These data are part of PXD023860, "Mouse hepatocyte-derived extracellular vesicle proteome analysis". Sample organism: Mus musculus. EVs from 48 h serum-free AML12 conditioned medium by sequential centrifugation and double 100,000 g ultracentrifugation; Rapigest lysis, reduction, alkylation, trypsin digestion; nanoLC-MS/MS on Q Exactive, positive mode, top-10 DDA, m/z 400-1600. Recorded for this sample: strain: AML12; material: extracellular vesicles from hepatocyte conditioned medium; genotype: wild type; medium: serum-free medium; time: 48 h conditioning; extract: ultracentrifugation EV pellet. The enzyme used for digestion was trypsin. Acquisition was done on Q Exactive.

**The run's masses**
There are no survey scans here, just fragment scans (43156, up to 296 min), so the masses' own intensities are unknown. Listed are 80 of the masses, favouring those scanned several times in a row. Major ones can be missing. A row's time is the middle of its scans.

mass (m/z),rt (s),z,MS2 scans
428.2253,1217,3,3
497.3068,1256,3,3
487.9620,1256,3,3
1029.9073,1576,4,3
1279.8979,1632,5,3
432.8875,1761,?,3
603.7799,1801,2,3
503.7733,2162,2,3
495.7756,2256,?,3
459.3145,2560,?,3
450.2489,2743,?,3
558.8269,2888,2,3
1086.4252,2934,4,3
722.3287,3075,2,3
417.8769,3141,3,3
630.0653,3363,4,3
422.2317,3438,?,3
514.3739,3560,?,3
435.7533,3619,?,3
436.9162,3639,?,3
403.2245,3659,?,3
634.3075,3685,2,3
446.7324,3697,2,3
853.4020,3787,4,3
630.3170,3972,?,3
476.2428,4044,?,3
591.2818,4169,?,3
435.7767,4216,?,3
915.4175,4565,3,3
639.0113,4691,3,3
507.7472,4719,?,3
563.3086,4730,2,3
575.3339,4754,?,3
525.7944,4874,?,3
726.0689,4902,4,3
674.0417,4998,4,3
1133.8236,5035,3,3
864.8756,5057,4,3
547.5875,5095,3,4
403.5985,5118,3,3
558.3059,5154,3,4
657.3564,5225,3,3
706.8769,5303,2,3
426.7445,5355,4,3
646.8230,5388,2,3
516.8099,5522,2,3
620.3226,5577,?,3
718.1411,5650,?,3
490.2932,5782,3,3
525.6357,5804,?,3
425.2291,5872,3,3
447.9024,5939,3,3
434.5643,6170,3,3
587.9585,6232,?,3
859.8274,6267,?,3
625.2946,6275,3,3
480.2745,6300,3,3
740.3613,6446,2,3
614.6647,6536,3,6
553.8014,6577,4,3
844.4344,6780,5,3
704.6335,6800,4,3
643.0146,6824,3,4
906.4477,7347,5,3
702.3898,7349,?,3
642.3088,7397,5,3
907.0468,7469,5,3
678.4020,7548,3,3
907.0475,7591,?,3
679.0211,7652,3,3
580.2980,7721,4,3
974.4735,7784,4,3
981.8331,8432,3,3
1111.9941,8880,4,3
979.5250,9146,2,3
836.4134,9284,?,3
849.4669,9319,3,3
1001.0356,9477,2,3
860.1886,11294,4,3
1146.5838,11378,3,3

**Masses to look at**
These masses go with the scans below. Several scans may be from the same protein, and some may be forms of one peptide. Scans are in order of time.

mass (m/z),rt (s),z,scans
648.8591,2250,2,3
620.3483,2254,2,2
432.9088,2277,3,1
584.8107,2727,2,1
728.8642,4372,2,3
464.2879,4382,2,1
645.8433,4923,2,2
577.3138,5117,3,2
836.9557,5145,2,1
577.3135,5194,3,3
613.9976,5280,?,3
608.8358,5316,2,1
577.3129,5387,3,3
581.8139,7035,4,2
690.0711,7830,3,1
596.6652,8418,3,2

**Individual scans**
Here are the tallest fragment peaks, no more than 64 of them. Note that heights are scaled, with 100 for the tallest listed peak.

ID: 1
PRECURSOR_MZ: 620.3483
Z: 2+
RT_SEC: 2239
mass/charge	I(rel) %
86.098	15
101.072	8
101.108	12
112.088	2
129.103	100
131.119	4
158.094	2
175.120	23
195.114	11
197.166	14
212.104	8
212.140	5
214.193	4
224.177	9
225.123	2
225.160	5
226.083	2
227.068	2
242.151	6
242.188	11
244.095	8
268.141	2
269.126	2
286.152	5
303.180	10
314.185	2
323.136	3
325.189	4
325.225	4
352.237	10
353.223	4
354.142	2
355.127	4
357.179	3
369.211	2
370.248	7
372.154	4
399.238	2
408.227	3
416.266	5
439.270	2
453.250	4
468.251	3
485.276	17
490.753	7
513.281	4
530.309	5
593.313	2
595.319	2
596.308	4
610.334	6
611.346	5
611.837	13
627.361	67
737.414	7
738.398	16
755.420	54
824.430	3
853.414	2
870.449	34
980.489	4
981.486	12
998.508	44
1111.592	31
Fragment annotation:
175.120: y1
303.180: y2
416.266: y3
530.309: y4
627.361: y5
314.185: y5(2+)
755.420: y6
870.449: y7
998.508: y8
1111.592: y9
242.188: b2
370.248: b3
485.276: b4
824.430: b7
158.094: y1-17
286.152: y2-17
399.238: y3-17
513.281: y4-17
610.334: y5-17
738.398: y6-17
853.414: y7-17
980.489: y8-18
981.486: y8-17
490.753: y8-18(2+)
224.177: b2-18
225.160: b2-17
352.237: b3-18
353.223: b3-17
468.251: b4-17
595.319: b5-18
596.308: b5-17
101.108: a1
214.193: a2
611.346: precursor-18(2+)
611.837: precursor-17(2+)
212.104: internal PN
242.151: internal LQ
244.095: internal QD
325.189: internal PNI
357.179: internal LQD
372.154: internal QDQ
453.250: internal QPNI
86.098: imm L/I
101.072: imm Q
112.088: imm R-17
Assignment: KLQDQPNIQR
Probability: 0.99
Not ruled out: none

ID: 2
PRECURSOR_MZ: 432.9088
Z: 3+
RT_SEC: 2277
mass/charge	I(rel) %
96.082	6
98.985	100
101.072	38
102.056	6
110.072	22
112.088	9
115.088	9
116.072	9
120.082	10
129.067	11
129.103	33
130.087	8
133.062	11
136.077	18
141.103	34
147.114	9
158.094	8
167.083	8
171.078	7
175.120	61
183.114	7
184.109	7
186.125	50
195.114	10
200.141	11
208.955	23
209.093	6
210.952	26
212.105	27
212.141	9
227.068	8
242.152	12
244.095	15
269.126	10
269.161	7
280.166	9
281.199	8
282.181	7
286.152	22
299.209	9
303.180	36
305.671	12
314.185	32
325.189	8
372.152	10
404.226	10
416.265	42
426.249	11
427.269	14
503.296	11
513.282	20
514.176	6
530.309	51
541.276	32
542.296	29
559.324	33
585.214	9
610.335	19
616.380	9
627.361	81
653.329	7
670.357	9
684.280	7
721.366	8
Compared with scan 1, this peptide measures about 57.02 Da heavier. Recurring here: scan 1's y1, y2, y3, y4, y5 and y5(2+). Shifted by that mass: scan 1's b2 to 299.209, b3 to 427.269, b4 to 542.296.
Fragment annotation:
175.120: y1
303.180: y2
416.265: y3
530.309: y4
627.361: y5
314.185: y5(2+)
186.125: b1
299.209: b2
427.269: b3
542.296: b4
670.357: b5
158.094: y1-17
286.152: y2-17
513.282: y4-17
610.335: y5-17
305.671: y5-17(2+)
281.199: b2-18
282.181: b2-17
141.103: b2-18(2+)
653.329: b5-17
184.109: internal PN-28
212.105: internal PN
242.152: internal LQ
244.095: internal QD
325.189: internal PNI
372.152: internal QDQ
101.072: imm Q
112.088: imm R-17
Assignment: (cam)-KLQDQPNIQR
Probability: 0.85
Not ruled out: K(cam)LQDQPNIQR 0.05

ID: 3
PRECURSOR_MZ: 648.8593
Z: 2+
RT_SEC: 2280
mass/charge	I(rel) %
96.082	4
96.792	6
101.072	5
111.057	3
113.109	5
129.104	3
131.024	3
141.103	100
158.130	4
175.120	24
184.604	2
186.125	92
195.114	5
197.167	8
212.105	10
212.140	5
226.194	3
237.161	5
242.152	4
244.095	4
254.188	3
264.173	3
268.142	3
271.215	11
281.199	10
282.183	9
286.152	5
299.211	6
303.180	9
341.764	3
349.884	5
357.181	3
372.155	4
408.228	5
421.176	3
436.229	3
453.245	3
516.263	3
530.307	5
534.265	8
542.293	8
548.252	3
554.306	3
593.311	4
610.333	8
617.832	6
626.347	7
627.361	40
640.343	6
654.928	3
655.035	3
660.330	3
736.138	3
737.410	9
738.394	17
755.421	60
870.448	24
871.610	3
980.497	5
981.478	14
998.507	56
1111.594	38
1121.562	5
The same neutral mass as scan 2, in a different charge state and at about the same time. Shared peaks include scan 2's b1, b2, b4, y1, y2, y4 and y5.
Fragment annotation:
175.120: y1
303.180: y2
530.307: y4
627.361: y5
755.421: y6
870.448: y7
998.507: y8
1111.594: y9
186.125: b1
299.211: b2
542.293: b4
286.152: y2-17
610.333: y5-17
738.394: y6-17
980.497: y8-18
981.478: y8-17
281.199: b2-18
282.183: b2-17
158.130: a1
271.215: a2
640.343: precursor-17(2+)
212.105: internal PN
242.152: internal LQ
244.095: internal QD
357.181: internal LQD
372.155: internal QDQ
453.245: internal QPNI
101.072: imm Q
Assignment: (cam)-KLQDQPNIQR
Probability: 0.75
Not ruled out: K(cam)LQDQPNIQR 0.15

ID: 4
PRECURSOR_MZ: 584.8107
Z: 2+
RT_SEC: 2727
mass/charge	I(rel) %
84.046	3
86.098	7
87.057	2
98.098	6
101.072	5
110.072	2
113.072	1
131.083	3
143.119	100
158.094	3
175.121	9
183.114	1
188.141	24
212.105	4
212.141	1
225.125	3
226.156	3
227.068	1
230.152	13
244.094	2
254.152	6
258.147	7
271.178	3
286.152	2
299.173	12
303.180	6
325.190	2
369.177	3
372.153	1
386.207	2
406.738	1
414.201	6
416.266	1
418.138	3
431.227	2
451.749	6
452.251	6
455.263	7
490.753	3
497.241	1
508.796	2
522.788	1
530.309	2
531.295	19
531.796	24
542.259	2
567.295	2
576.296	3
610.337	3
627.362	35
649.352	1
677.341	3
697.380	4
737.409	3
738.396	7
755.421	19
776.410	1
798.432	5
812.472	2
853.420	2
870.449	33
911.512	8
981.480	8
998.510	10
Against scan 1, the neutral mass is about 71.08 Da lighter. Recurring here: scan 1's y1, y2, y3, y4, y5, y6, y7 and y8. Moved by the same mass: scan 1's b3 to 299.173 (b2 here), b4 to 414.201 (b3 here).
Fragment annotation:
175.121: y1
303.180: y2
416.266: y3
530.309: y4
627.362: y5
755.421: y6
870.449: y7
998.510: y8
299.173: b2
414.201: b3
542.259: b4
158.094: y1-17
286.152: y2-17
610.337: y5-17
738.396: y6-17
853.420: y7-17
981.480: y8-17
490.753: y8-18(2+)
143.119: a1
271.178: a2
386.207: a3
576.296: precursor-17(2+)
212.105: internal PN
244.094: internal QD
325.190: internal PNI
372.153: internal QDQ
84.046: imm Q-17
86.098: imm L/I
87.057: imm N
101.072: imm Q
Assignment: (cam)-LQDQPNIQR
Probability: 0.90
Not ruled out: none

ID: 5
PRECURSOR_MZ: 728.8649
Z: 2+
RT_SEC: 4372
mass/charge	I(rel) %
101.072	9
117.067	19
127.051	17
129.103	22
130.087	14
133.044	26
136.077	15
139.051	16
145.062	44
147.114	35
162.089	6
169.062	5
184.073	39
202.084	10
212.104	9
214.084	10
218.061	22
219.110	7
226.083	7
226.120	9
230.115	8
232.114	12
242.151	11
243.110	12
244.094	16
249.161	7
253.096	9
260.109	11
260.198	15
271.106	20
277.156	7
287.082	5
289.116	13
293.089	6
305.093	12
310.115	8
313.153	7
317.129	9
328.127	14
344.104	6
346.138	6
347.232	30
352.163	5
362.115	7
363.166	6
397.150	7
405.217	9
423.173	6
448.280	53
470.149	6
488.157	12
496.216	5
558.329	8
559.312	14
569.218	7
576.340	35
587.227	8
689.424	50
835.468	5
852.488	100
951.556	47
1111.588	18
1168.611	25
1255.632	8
Fragment annotation:
147.114: y1
260.198: y2
347.232: y3
448.280: y4
576.340: y5
689.424: y6
852.488: y7
951.556: y8
1111.588: y9
1168.611: y10
145.062: b2
202.084: b3
289.116: b4
346.138: b5
129.103: y1-18
130.087: y1-17
558.329: y5-18
559.312: y5-17
835.468: y7-17
127.051: b2-18
184.073: b3-18
271.106: b4-18
328.127: b5-18
488.157: b6-18
587.227: b7-18
117.067: a2
212.104: internal QT-18
218.061: internal GC(cam)
230.115: internal QT
232.114: internal C(cam)V-28
242.151: internal LQ
249.161: internal YL-28
260.109: internal C(cam)V
277.156: internal YL
287.082: internal SGC(cam)-18
305.093: internal SGC(cam)
317.129: internal GC(cam)V
362.115: internal GSGC(cam)
405.217: internal YLQ
423.173: internal C(cam)VY
101.072: imm Q
133.044: imm C(cam)
136.077: imm Y
Assignment: GSGSGC(cam)VYLQTSLK
Probability: 0.99
Not ruled out: none

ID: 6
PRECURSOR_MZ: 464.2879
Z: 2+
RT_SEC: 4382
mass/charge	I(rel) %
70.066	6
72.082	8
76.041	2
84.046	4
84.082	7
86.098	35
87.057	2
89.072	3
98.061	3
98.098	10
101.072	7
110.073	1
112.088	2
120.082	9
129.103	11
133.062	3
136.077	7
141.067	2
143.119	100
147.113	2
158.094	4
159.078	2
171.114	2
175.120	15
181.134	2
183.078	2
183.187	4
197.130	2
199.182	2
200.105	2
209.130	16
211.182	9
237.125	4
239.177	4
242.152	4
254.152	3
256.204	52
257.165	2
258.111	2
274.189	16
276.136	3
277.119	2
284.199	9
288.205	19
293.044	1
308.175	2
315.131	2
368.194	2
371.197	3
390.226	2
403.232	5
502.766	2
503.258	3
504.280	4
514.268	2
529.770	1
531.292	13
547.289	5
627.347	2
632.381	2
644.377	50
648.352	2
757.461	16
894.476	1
Fragment annotation:
175.120: y1
274.189: y2
403.232: y3
531.292: y4
644.377: y5
757.461: y6
171.114: b1
284.199: b2
158.094: y1-17
257.165: y2-17
514.268: y4-17
627.347: y5-17
143.119: a1
256.204: a2
242.152: internal LQ
258.111: internal QE
371.197: internal LQE
72.082: imm V
84.046: imm E-18
86.098: imm L/I
101.072: imm Q
112.088: imm R-17
Assignment: (cam)-LLLQEVR
Probability: 0.90
Not ruled out: none

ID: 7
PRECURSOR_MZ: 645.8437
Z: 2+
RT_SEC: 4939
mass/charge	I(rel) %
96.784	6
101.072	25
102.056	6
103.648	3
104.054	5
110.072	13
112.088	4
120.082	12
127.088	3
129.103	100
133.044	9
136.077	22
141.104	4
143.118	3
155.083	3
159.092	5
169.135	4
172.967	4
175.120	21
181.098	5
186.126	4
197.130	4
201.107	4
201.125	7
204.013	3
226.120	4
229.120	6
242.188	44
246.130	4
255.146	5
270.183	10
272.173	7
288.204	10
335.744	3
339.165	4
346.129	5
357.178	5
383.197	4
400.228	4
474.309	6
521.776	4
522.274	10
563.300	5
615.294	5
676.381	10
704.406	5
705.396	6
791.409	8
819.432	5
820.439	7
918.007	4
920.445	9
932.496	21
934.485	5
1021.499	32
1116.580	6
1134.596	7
Fragment annotation:
175.120: y1
288.204: y2
791.409: y6
920.445: y7
242.188: b2
1116.580: b9
400.228: y3-17
101.072: imm Q
102.056: imm E
104.054: imm M
112.088: imm R-17
Assignment: KLEEVM(ox)QELR
Probability: 0.99
Not ruled out: none

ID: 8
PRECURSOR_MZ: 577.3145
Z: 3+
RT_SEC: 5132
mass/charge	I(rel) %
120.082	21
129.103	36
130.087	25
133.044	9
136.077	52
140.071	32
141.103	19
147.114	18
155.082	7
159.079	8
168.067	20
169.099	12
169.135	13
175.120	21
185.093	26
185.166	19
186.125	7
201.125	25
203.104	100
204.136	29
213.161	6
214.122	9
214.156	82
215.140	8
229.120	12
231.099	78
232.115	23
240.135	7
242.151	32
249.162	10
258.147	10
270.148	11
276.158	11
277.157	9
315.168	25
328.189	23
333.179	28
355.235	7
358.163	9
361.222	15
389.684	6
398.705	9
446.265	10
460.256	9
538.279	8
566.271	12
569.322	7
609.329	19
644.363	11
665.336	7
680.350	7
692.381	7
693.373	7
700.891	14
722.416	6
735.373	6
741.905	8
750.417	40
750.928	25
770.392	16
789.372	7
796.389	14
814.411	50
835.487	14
Fragment annotation:
147.114: y1
333.179: y2
446.265: y3
609.329: y4
722.416: y5
835.487: y6
700.891: y11(2+)
750.417: y12(2+)
231.099: b2
129.103: y1-18
130.087: y1-17
315.168: y2-18
692.381: y11-17(2+)
741.905: y12-17(2+)
389.684: b7-18(2+)
203.104: a2
136.077: imm Y
Assignment: TEVNTNHVLIYIE(cam)K
Probability: 0.75
Not ruled out: none of these 0.25

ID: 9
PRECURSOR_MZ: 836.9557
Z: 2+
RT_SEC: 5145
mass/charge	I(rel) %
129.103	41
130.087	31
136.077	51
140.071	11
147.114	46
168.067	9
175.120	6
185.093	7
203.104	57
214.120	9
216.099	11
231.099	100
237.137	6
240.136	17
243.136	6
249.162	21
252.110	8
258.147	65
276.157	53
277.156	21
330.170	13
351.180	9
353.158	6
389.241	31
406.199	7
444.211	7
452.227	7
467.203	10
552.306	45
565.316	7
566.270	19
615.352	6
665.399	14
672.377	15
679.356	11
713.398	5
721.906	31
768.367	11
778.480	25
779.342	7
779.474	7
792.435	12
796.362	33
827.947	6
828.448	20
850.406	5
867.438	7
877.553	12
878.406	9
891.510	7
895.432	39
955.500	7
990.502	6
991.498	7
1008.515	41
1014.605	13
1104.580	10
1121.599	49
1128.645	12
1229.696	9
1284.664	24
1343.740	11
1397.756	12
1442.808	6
Fragment annotation:
147.114: y1
276.157: y2
389.241: y3
552.306: y4
778.480: y6
877.553: y7
1014.605: y8
1128.645: y9
1229.696: y10
615.352: y10(2+)
1343.740: y11
672.377: y11(2+)
1442.808: y12
721.906: y12(2+)
231.099: b2
330.170: b3
444.211: b4
796.362: b7
895.432: b8
1008.515: b9
1121.599: b10
1284.664: b11
1397.756: b12
129.103: y1-18
130.087: y1-17
258.147: y2-18
713.398: y12-17(2+)
779.342: b7-17
878.406: b8-17
990.502: b9-18
991.498: b9-17
1104.580: b10-17
203.104: a2
768.367: a7
867.438: a8
827.947: precursor-18(2+)
828.448: precursor-17(2+)
214.120: internal VN
216.099: internal NT
237.137: internal HV
243.136: internal IE
249.162: internal IY-28
252.110: internal NH
277.156: internal IY
351.180: internal NHV
353.158: internal TNH
406.199: internal YIE
452.227: internal TNHV
467.203: internal NTNH
136.077: imm Y
Assignment: TEVNTNHVLIYIEK
Probability: 0.99
Not ruled out: none

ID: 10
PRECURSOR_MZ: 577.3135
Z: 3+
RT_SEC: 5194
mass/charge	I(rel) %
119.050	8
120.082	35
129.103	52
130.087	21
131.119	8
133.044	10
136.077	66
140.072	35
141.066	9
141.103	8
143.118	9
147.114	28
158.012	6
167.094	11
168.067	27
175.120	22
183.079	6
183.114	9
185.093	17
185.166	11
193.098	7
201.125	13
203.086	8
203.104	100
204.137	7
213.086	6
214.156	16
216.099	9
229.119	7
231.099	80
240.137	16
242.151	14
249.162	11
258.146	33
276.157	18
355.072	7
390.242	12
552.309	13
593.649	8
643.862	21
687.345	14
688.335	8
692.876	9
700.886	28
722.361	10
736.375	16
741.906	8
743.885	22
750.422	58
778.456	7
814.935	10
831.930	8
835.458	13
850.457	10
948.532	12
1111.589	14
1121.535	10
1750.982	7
Against scan 9, the neutral mass is about 57.02 Da heavier. Shared peaks include scan 9's b2, y1, y2 and y4. Moved by the same mass, divided by the ion's charge: scan 9's y10(2+) to 643.862, y11(2+) to 700.886, y12(2+) to 750.422.
Fragment annotation:
147.114: y1
276.157: y2
552.309: y4
643.862: y10(2+)
700.886: y11(2+)
750.422: y12(2+)
814.935: y13(2+)
231.099: b2
129.103: y1-18
130.087: y1-17
258.146: y2-18
741.906: y12-17(2+)
213.086: b2-18
203.104: a2
201.125: internal EV-28
216.099: internal NT
229.119: internal EV
390.242: internal LIY
136.077: imm Y
Assignment: TEVNTNH(cam)VLIYIEK
Probability: 0.65
Not ruled out: none of these 0.35

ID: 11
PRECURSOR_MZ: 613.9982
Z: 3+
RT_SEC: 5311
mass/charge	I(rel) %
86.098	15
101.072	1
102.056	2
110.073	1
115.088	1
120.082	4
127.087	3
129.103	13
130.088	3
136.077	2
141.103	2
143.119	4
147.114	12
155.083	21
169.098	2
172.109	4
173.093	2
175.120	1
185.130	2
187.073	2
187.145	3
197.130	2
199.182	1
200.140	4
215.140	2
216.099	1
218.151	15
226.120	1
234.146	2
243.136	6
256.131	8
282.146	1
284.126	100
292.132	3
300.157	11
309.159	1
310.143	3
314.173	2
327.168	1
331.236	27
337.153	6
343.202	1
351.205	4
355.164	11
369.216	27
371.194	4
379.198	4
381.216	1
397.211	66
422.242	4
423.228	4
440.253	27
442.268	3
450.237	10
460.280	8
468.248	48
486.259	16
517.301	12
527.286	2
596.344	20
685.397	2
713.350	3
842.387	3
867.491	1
Fragment annotation:
147.114: y1
234.146: y2
381.216: y3
713.350: y7
842.387: y8
216.099: b2
685.397: b6
343.202: b6(2+)
129.103: y1-18
130.088: y1-17
327.168: b3-17
867.491: b8-18
86.098: imm L/I
101.072: imm Q
102.056: imm E
120.082: imm F
Assignment: SQKEVLVTIESSGTFSK
Probability: 0.90
Not ruled out: none

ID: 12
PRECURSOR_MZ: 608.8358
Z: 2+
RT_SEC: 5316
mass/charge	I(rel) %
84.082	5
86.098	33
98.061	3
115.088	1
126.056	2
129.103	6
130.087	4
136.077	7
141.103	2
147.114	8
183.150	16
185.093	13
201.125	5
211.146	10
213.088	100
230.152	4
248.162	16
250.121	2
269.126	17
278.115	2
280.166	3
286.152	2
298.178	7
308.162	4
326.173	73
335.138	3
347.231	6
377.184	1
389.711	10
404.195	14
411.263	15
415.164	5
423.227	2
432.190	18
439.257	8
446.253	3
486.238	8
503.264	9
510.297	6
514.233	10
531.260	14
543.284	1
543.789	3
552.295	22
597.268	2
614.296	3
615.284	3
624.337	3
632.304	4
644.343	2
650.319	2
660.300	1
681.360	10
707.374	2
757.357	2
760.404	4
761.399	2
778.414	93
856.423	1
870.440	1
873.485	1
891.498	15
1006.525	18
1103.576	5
Fragment annotation:
147.114: y1
248.162: y2
347.231: y3
510.297: y4
624.337: y5
681.360: y6
778.414: y7
389.711: y7(2+)
891.498: y8
446.253: y8(2+)
1006.525: y9
1103.576: y10
552.295: y10(2+)
211.146: b2
326.173: b3
439.257: b4
707.374: b7
870.440: b8
129.103: y1-18
130.087: y1-17
230.152: y2-18
760.404: y7-18
873.485: y8-18
543.284: y10-18(2+)
308.162: b3-18
183.150: a2
298.178: a3
411.263: a4
185.093: internal PD-28
201.125: internal VT
213.088: internal PD
250.121: internal NY-28
269.126: internal PGN
278.115: internal NY
335.138: internal GNY
377.184: internal NYV
423.227: internal PDLP
432.190: internal PGNY
531.260: internal PGNYV
632.304: internal PGNYVT
84.082: imm K-17
86.098: imm L/I
136.077: imm Y
Assignment: LPDLPGNYVTK
Probability: 0.99
Not ruled out: none

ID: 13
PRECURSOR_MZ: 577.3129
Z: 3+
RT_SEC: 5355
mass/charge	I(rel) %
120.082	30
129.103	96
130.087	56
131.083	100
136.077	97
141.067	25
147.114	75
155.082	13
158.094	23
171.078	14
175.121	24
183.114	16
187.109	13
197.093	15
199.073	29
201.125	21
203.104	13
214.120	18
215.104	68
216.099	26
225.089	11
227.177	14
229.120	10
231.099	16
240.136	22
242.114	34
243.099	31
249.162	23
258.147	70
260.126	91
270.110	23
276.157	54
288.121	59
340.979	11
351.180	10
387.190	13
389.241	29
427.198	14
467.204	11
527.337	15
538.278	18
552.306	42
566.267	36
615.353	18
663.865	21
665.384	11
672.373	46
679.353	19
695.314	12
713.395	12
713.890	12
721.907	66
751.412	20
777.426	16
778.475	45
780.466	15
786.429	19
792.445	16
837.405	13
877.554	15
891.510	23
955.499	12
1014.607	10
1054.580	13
Relative to scan 9, the neutral mass is about 57.02 Da heavier. The peaks in common include that scan's y2, y3, y4, y6, y8, y10(2+), y11(2+) and y12(2+). Moved by the same mass: that scan's b2 to 288.121, b3 to 387.190.
Fragment annotation:
147.114: y1
276.157: y2
389.241: y3
552.306: y4
665.384: y5
778.475: y6
1014.607: y8
615.353: y10(2+)
672.373: y11(2+)
721.907: y12(2+)
786.429: y13(2+)
288.121: b2
387.190: b3
427.198: b7(2+)
129.103: y1-18
130.087: y1-17
258.147: y2-18
663.865: y11-17(2+)
713.395: y12-17(2+)
777.426: y13-18(2+)
270.110: b2-18
131.083: a1
260.126: a2
201.125: internal EV-28
214.120: internal VN
216.099: internal NT
227.177: internal LI
229.120: internal EV
351.180: internal NHV
467.204: internal NTNH
136.077: imm Y
Assignment: (cam)-TEVNTNHVLIYIEK
Probability: 0.85
Not ruled out: none of these 0.15

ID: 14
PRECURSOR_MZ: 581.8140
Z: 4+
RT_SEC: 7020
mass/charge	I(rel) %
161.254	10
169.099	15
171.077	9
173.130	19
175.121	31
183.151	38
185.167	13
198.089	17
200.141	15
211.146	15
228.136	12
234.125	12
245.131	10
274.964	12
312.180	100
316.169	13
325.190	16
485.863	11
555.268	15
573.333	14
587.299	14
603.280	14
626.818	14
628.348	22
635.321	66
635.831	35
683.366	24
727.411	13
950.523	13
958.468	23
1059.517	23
Fragment annotation:
175.121: y1
312.180: y2
555.268: y5
683.366: y6
1059.517: y9
635.321: y11(2+)
169.099: b2
316.169: b3
628.348: b6
727.411: b7
626.818: y11-17(2+)
183.151: internal LP-28
200.141: internal KA
211.146: internal LP
228.136: internal QV
245.131: internal PF
325.190: internal PLN
Assignment: APFALQVNTLPLNFDKAGDHR
Probability: 0.99
Not ruled out: none

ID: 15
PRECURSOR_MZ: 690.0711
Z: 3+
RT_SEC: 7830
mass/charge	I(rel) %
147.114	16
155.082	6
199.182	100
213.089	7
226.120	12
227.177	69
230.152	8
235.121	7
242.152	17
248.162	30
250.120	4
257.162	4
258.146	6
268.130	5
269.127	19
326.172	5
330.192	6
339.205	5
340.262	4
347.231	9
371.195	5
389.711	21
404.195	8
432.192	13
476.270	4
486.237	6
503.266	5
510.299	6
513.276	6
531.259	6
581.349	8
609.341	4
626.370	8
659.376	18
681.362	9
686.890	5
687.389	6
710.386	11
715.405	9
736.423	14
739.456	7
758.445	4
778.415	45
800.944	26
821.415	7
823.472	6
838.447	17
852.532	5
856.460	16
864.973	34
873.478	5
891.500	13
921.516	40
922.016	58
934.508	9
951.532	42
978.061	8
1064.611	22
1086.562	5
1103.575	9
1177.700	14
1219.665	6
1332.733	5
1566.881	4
Relative to scan 12, the neutral mass is about 851.53 Da heavier. Shared peaks include that scan's y2, y3, y4, y6, y7, y7(2+), y8 and y10. Shifted by that mass, divided by the ion's charge: scan 12's b3 to 1177.700 (b10 here), y10(2+) to 978.061 (y17(2+) here).
Fragment annotation:
147.114: y1
248.162: y2
347.231: y3
510.299: y4
681.362: y6
778.415: y7
389.711: y7(2+)
891.500: y8
1103.575: y10
686.890: y12(2+)
736.423: y13(2+)
800.944: y14(2+)
864.973: y15(2+)
921.516: y16(2+)
978.061: y17(2+)
227.177: b2
340.262: b3
852.532: b7
1177.700: b10
230.152: y2-18
1086.562: y10-17
856.460: y15-17(2+)
199.182: a2
155.082: internal PG
213.089: internal PD
242.152: internal LQ
269.127: internal PGN
326.172: internal LPD
371.195: internal LQE
432.192: internal PGNY
531.259: internal PGNYV
687.389: y12(2+)+i
922.016: y16(2+)+i
Assignment: LLLQEVRLPDLPGNYVTK
Probability: 0.99
Not ruled out: none

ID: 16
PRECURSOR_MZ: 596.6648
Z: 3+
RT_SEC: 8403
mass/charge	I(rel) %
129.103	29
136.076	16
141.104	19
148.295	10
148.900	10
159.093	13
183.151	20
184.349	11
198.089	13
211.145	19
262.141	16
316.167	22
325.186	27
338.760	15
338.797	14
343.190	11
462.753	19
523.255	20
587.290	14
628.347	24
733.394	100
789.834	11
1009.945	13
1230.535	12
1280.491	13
Relative to scan 14, the neutral mass is about 536.25 Da lighter. The peaks in common include scan 14's b3 and b6. Moved by the same mass: scan 14's y9 to 523.255 (y4 here).
Fragment annotation:
262.141: y2
523.255: y4
733.394: y6
316.167: b3
628.347: b6
129.103: y1-18
141.104: a2
183.151: internal LP-28
211.145: internal LP
325.186: internal PLN
587.290: internal PLNFD
Assignment: APFALQVNTLPLNFDK
Probability: 0.90
Not ruled out: none

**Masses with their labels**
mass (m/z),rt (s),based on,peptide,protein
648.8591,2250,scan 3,(cam)-KLQDQPNIQR (site uncertain),Pzp
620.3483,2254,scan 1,KLQDQPNIQR,Pzp
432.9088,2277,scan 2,(cam)-KLQDQPNIQR (site uncertain),Pzp
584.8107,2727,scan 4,(cam)-LQDQPNIQR,Pzp
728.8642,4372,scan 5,GSGSGC(cam)VYLQTSLK,Pzp
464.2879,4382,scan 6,(cam)-LLLQEVR,Pzp
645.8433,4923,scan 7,KLEEVM(ox)QELR,Coro1b
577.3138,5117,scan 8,TEVNTNHVLIYIE(cam)K (uncertain),"Pzp, if the peptide is right"
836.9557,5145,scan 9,TEVNTNHVLIYIEK,Pzp
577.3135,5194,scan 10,TEVNTNH(cam)VLIYIEK (uncertain),"Pzp, if the peptide is right"
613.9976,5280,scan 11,SQKEVLVTIESSGTFSK,Pzp
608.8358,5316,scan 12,LPDLPGNYVTK,Pzp
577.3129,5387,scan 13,(cam)-TEVNTNHVLIYIEK,Pzp
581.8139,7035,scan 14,APFALQVNTLPLNFDKAGDHR,Pzp
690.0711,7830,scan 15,LLLQEVRLPDLPGNYVTK,Pzp
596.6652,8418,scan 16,APFALQVNTLPLNFDK,Pzp

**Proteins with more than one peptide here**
- Scans 1, 2, 3, 4, 5, 6, 9, 11, 12, 13, 14, 15 and 16: 10 peptides of Pregnancy zone protein (Pzp, Q61838). These scans cover residues 1290-1306, 1316-1347, 1358-1378 and 1417-1440 of its 1495 residues. Scans 8 and 10 may belong here too.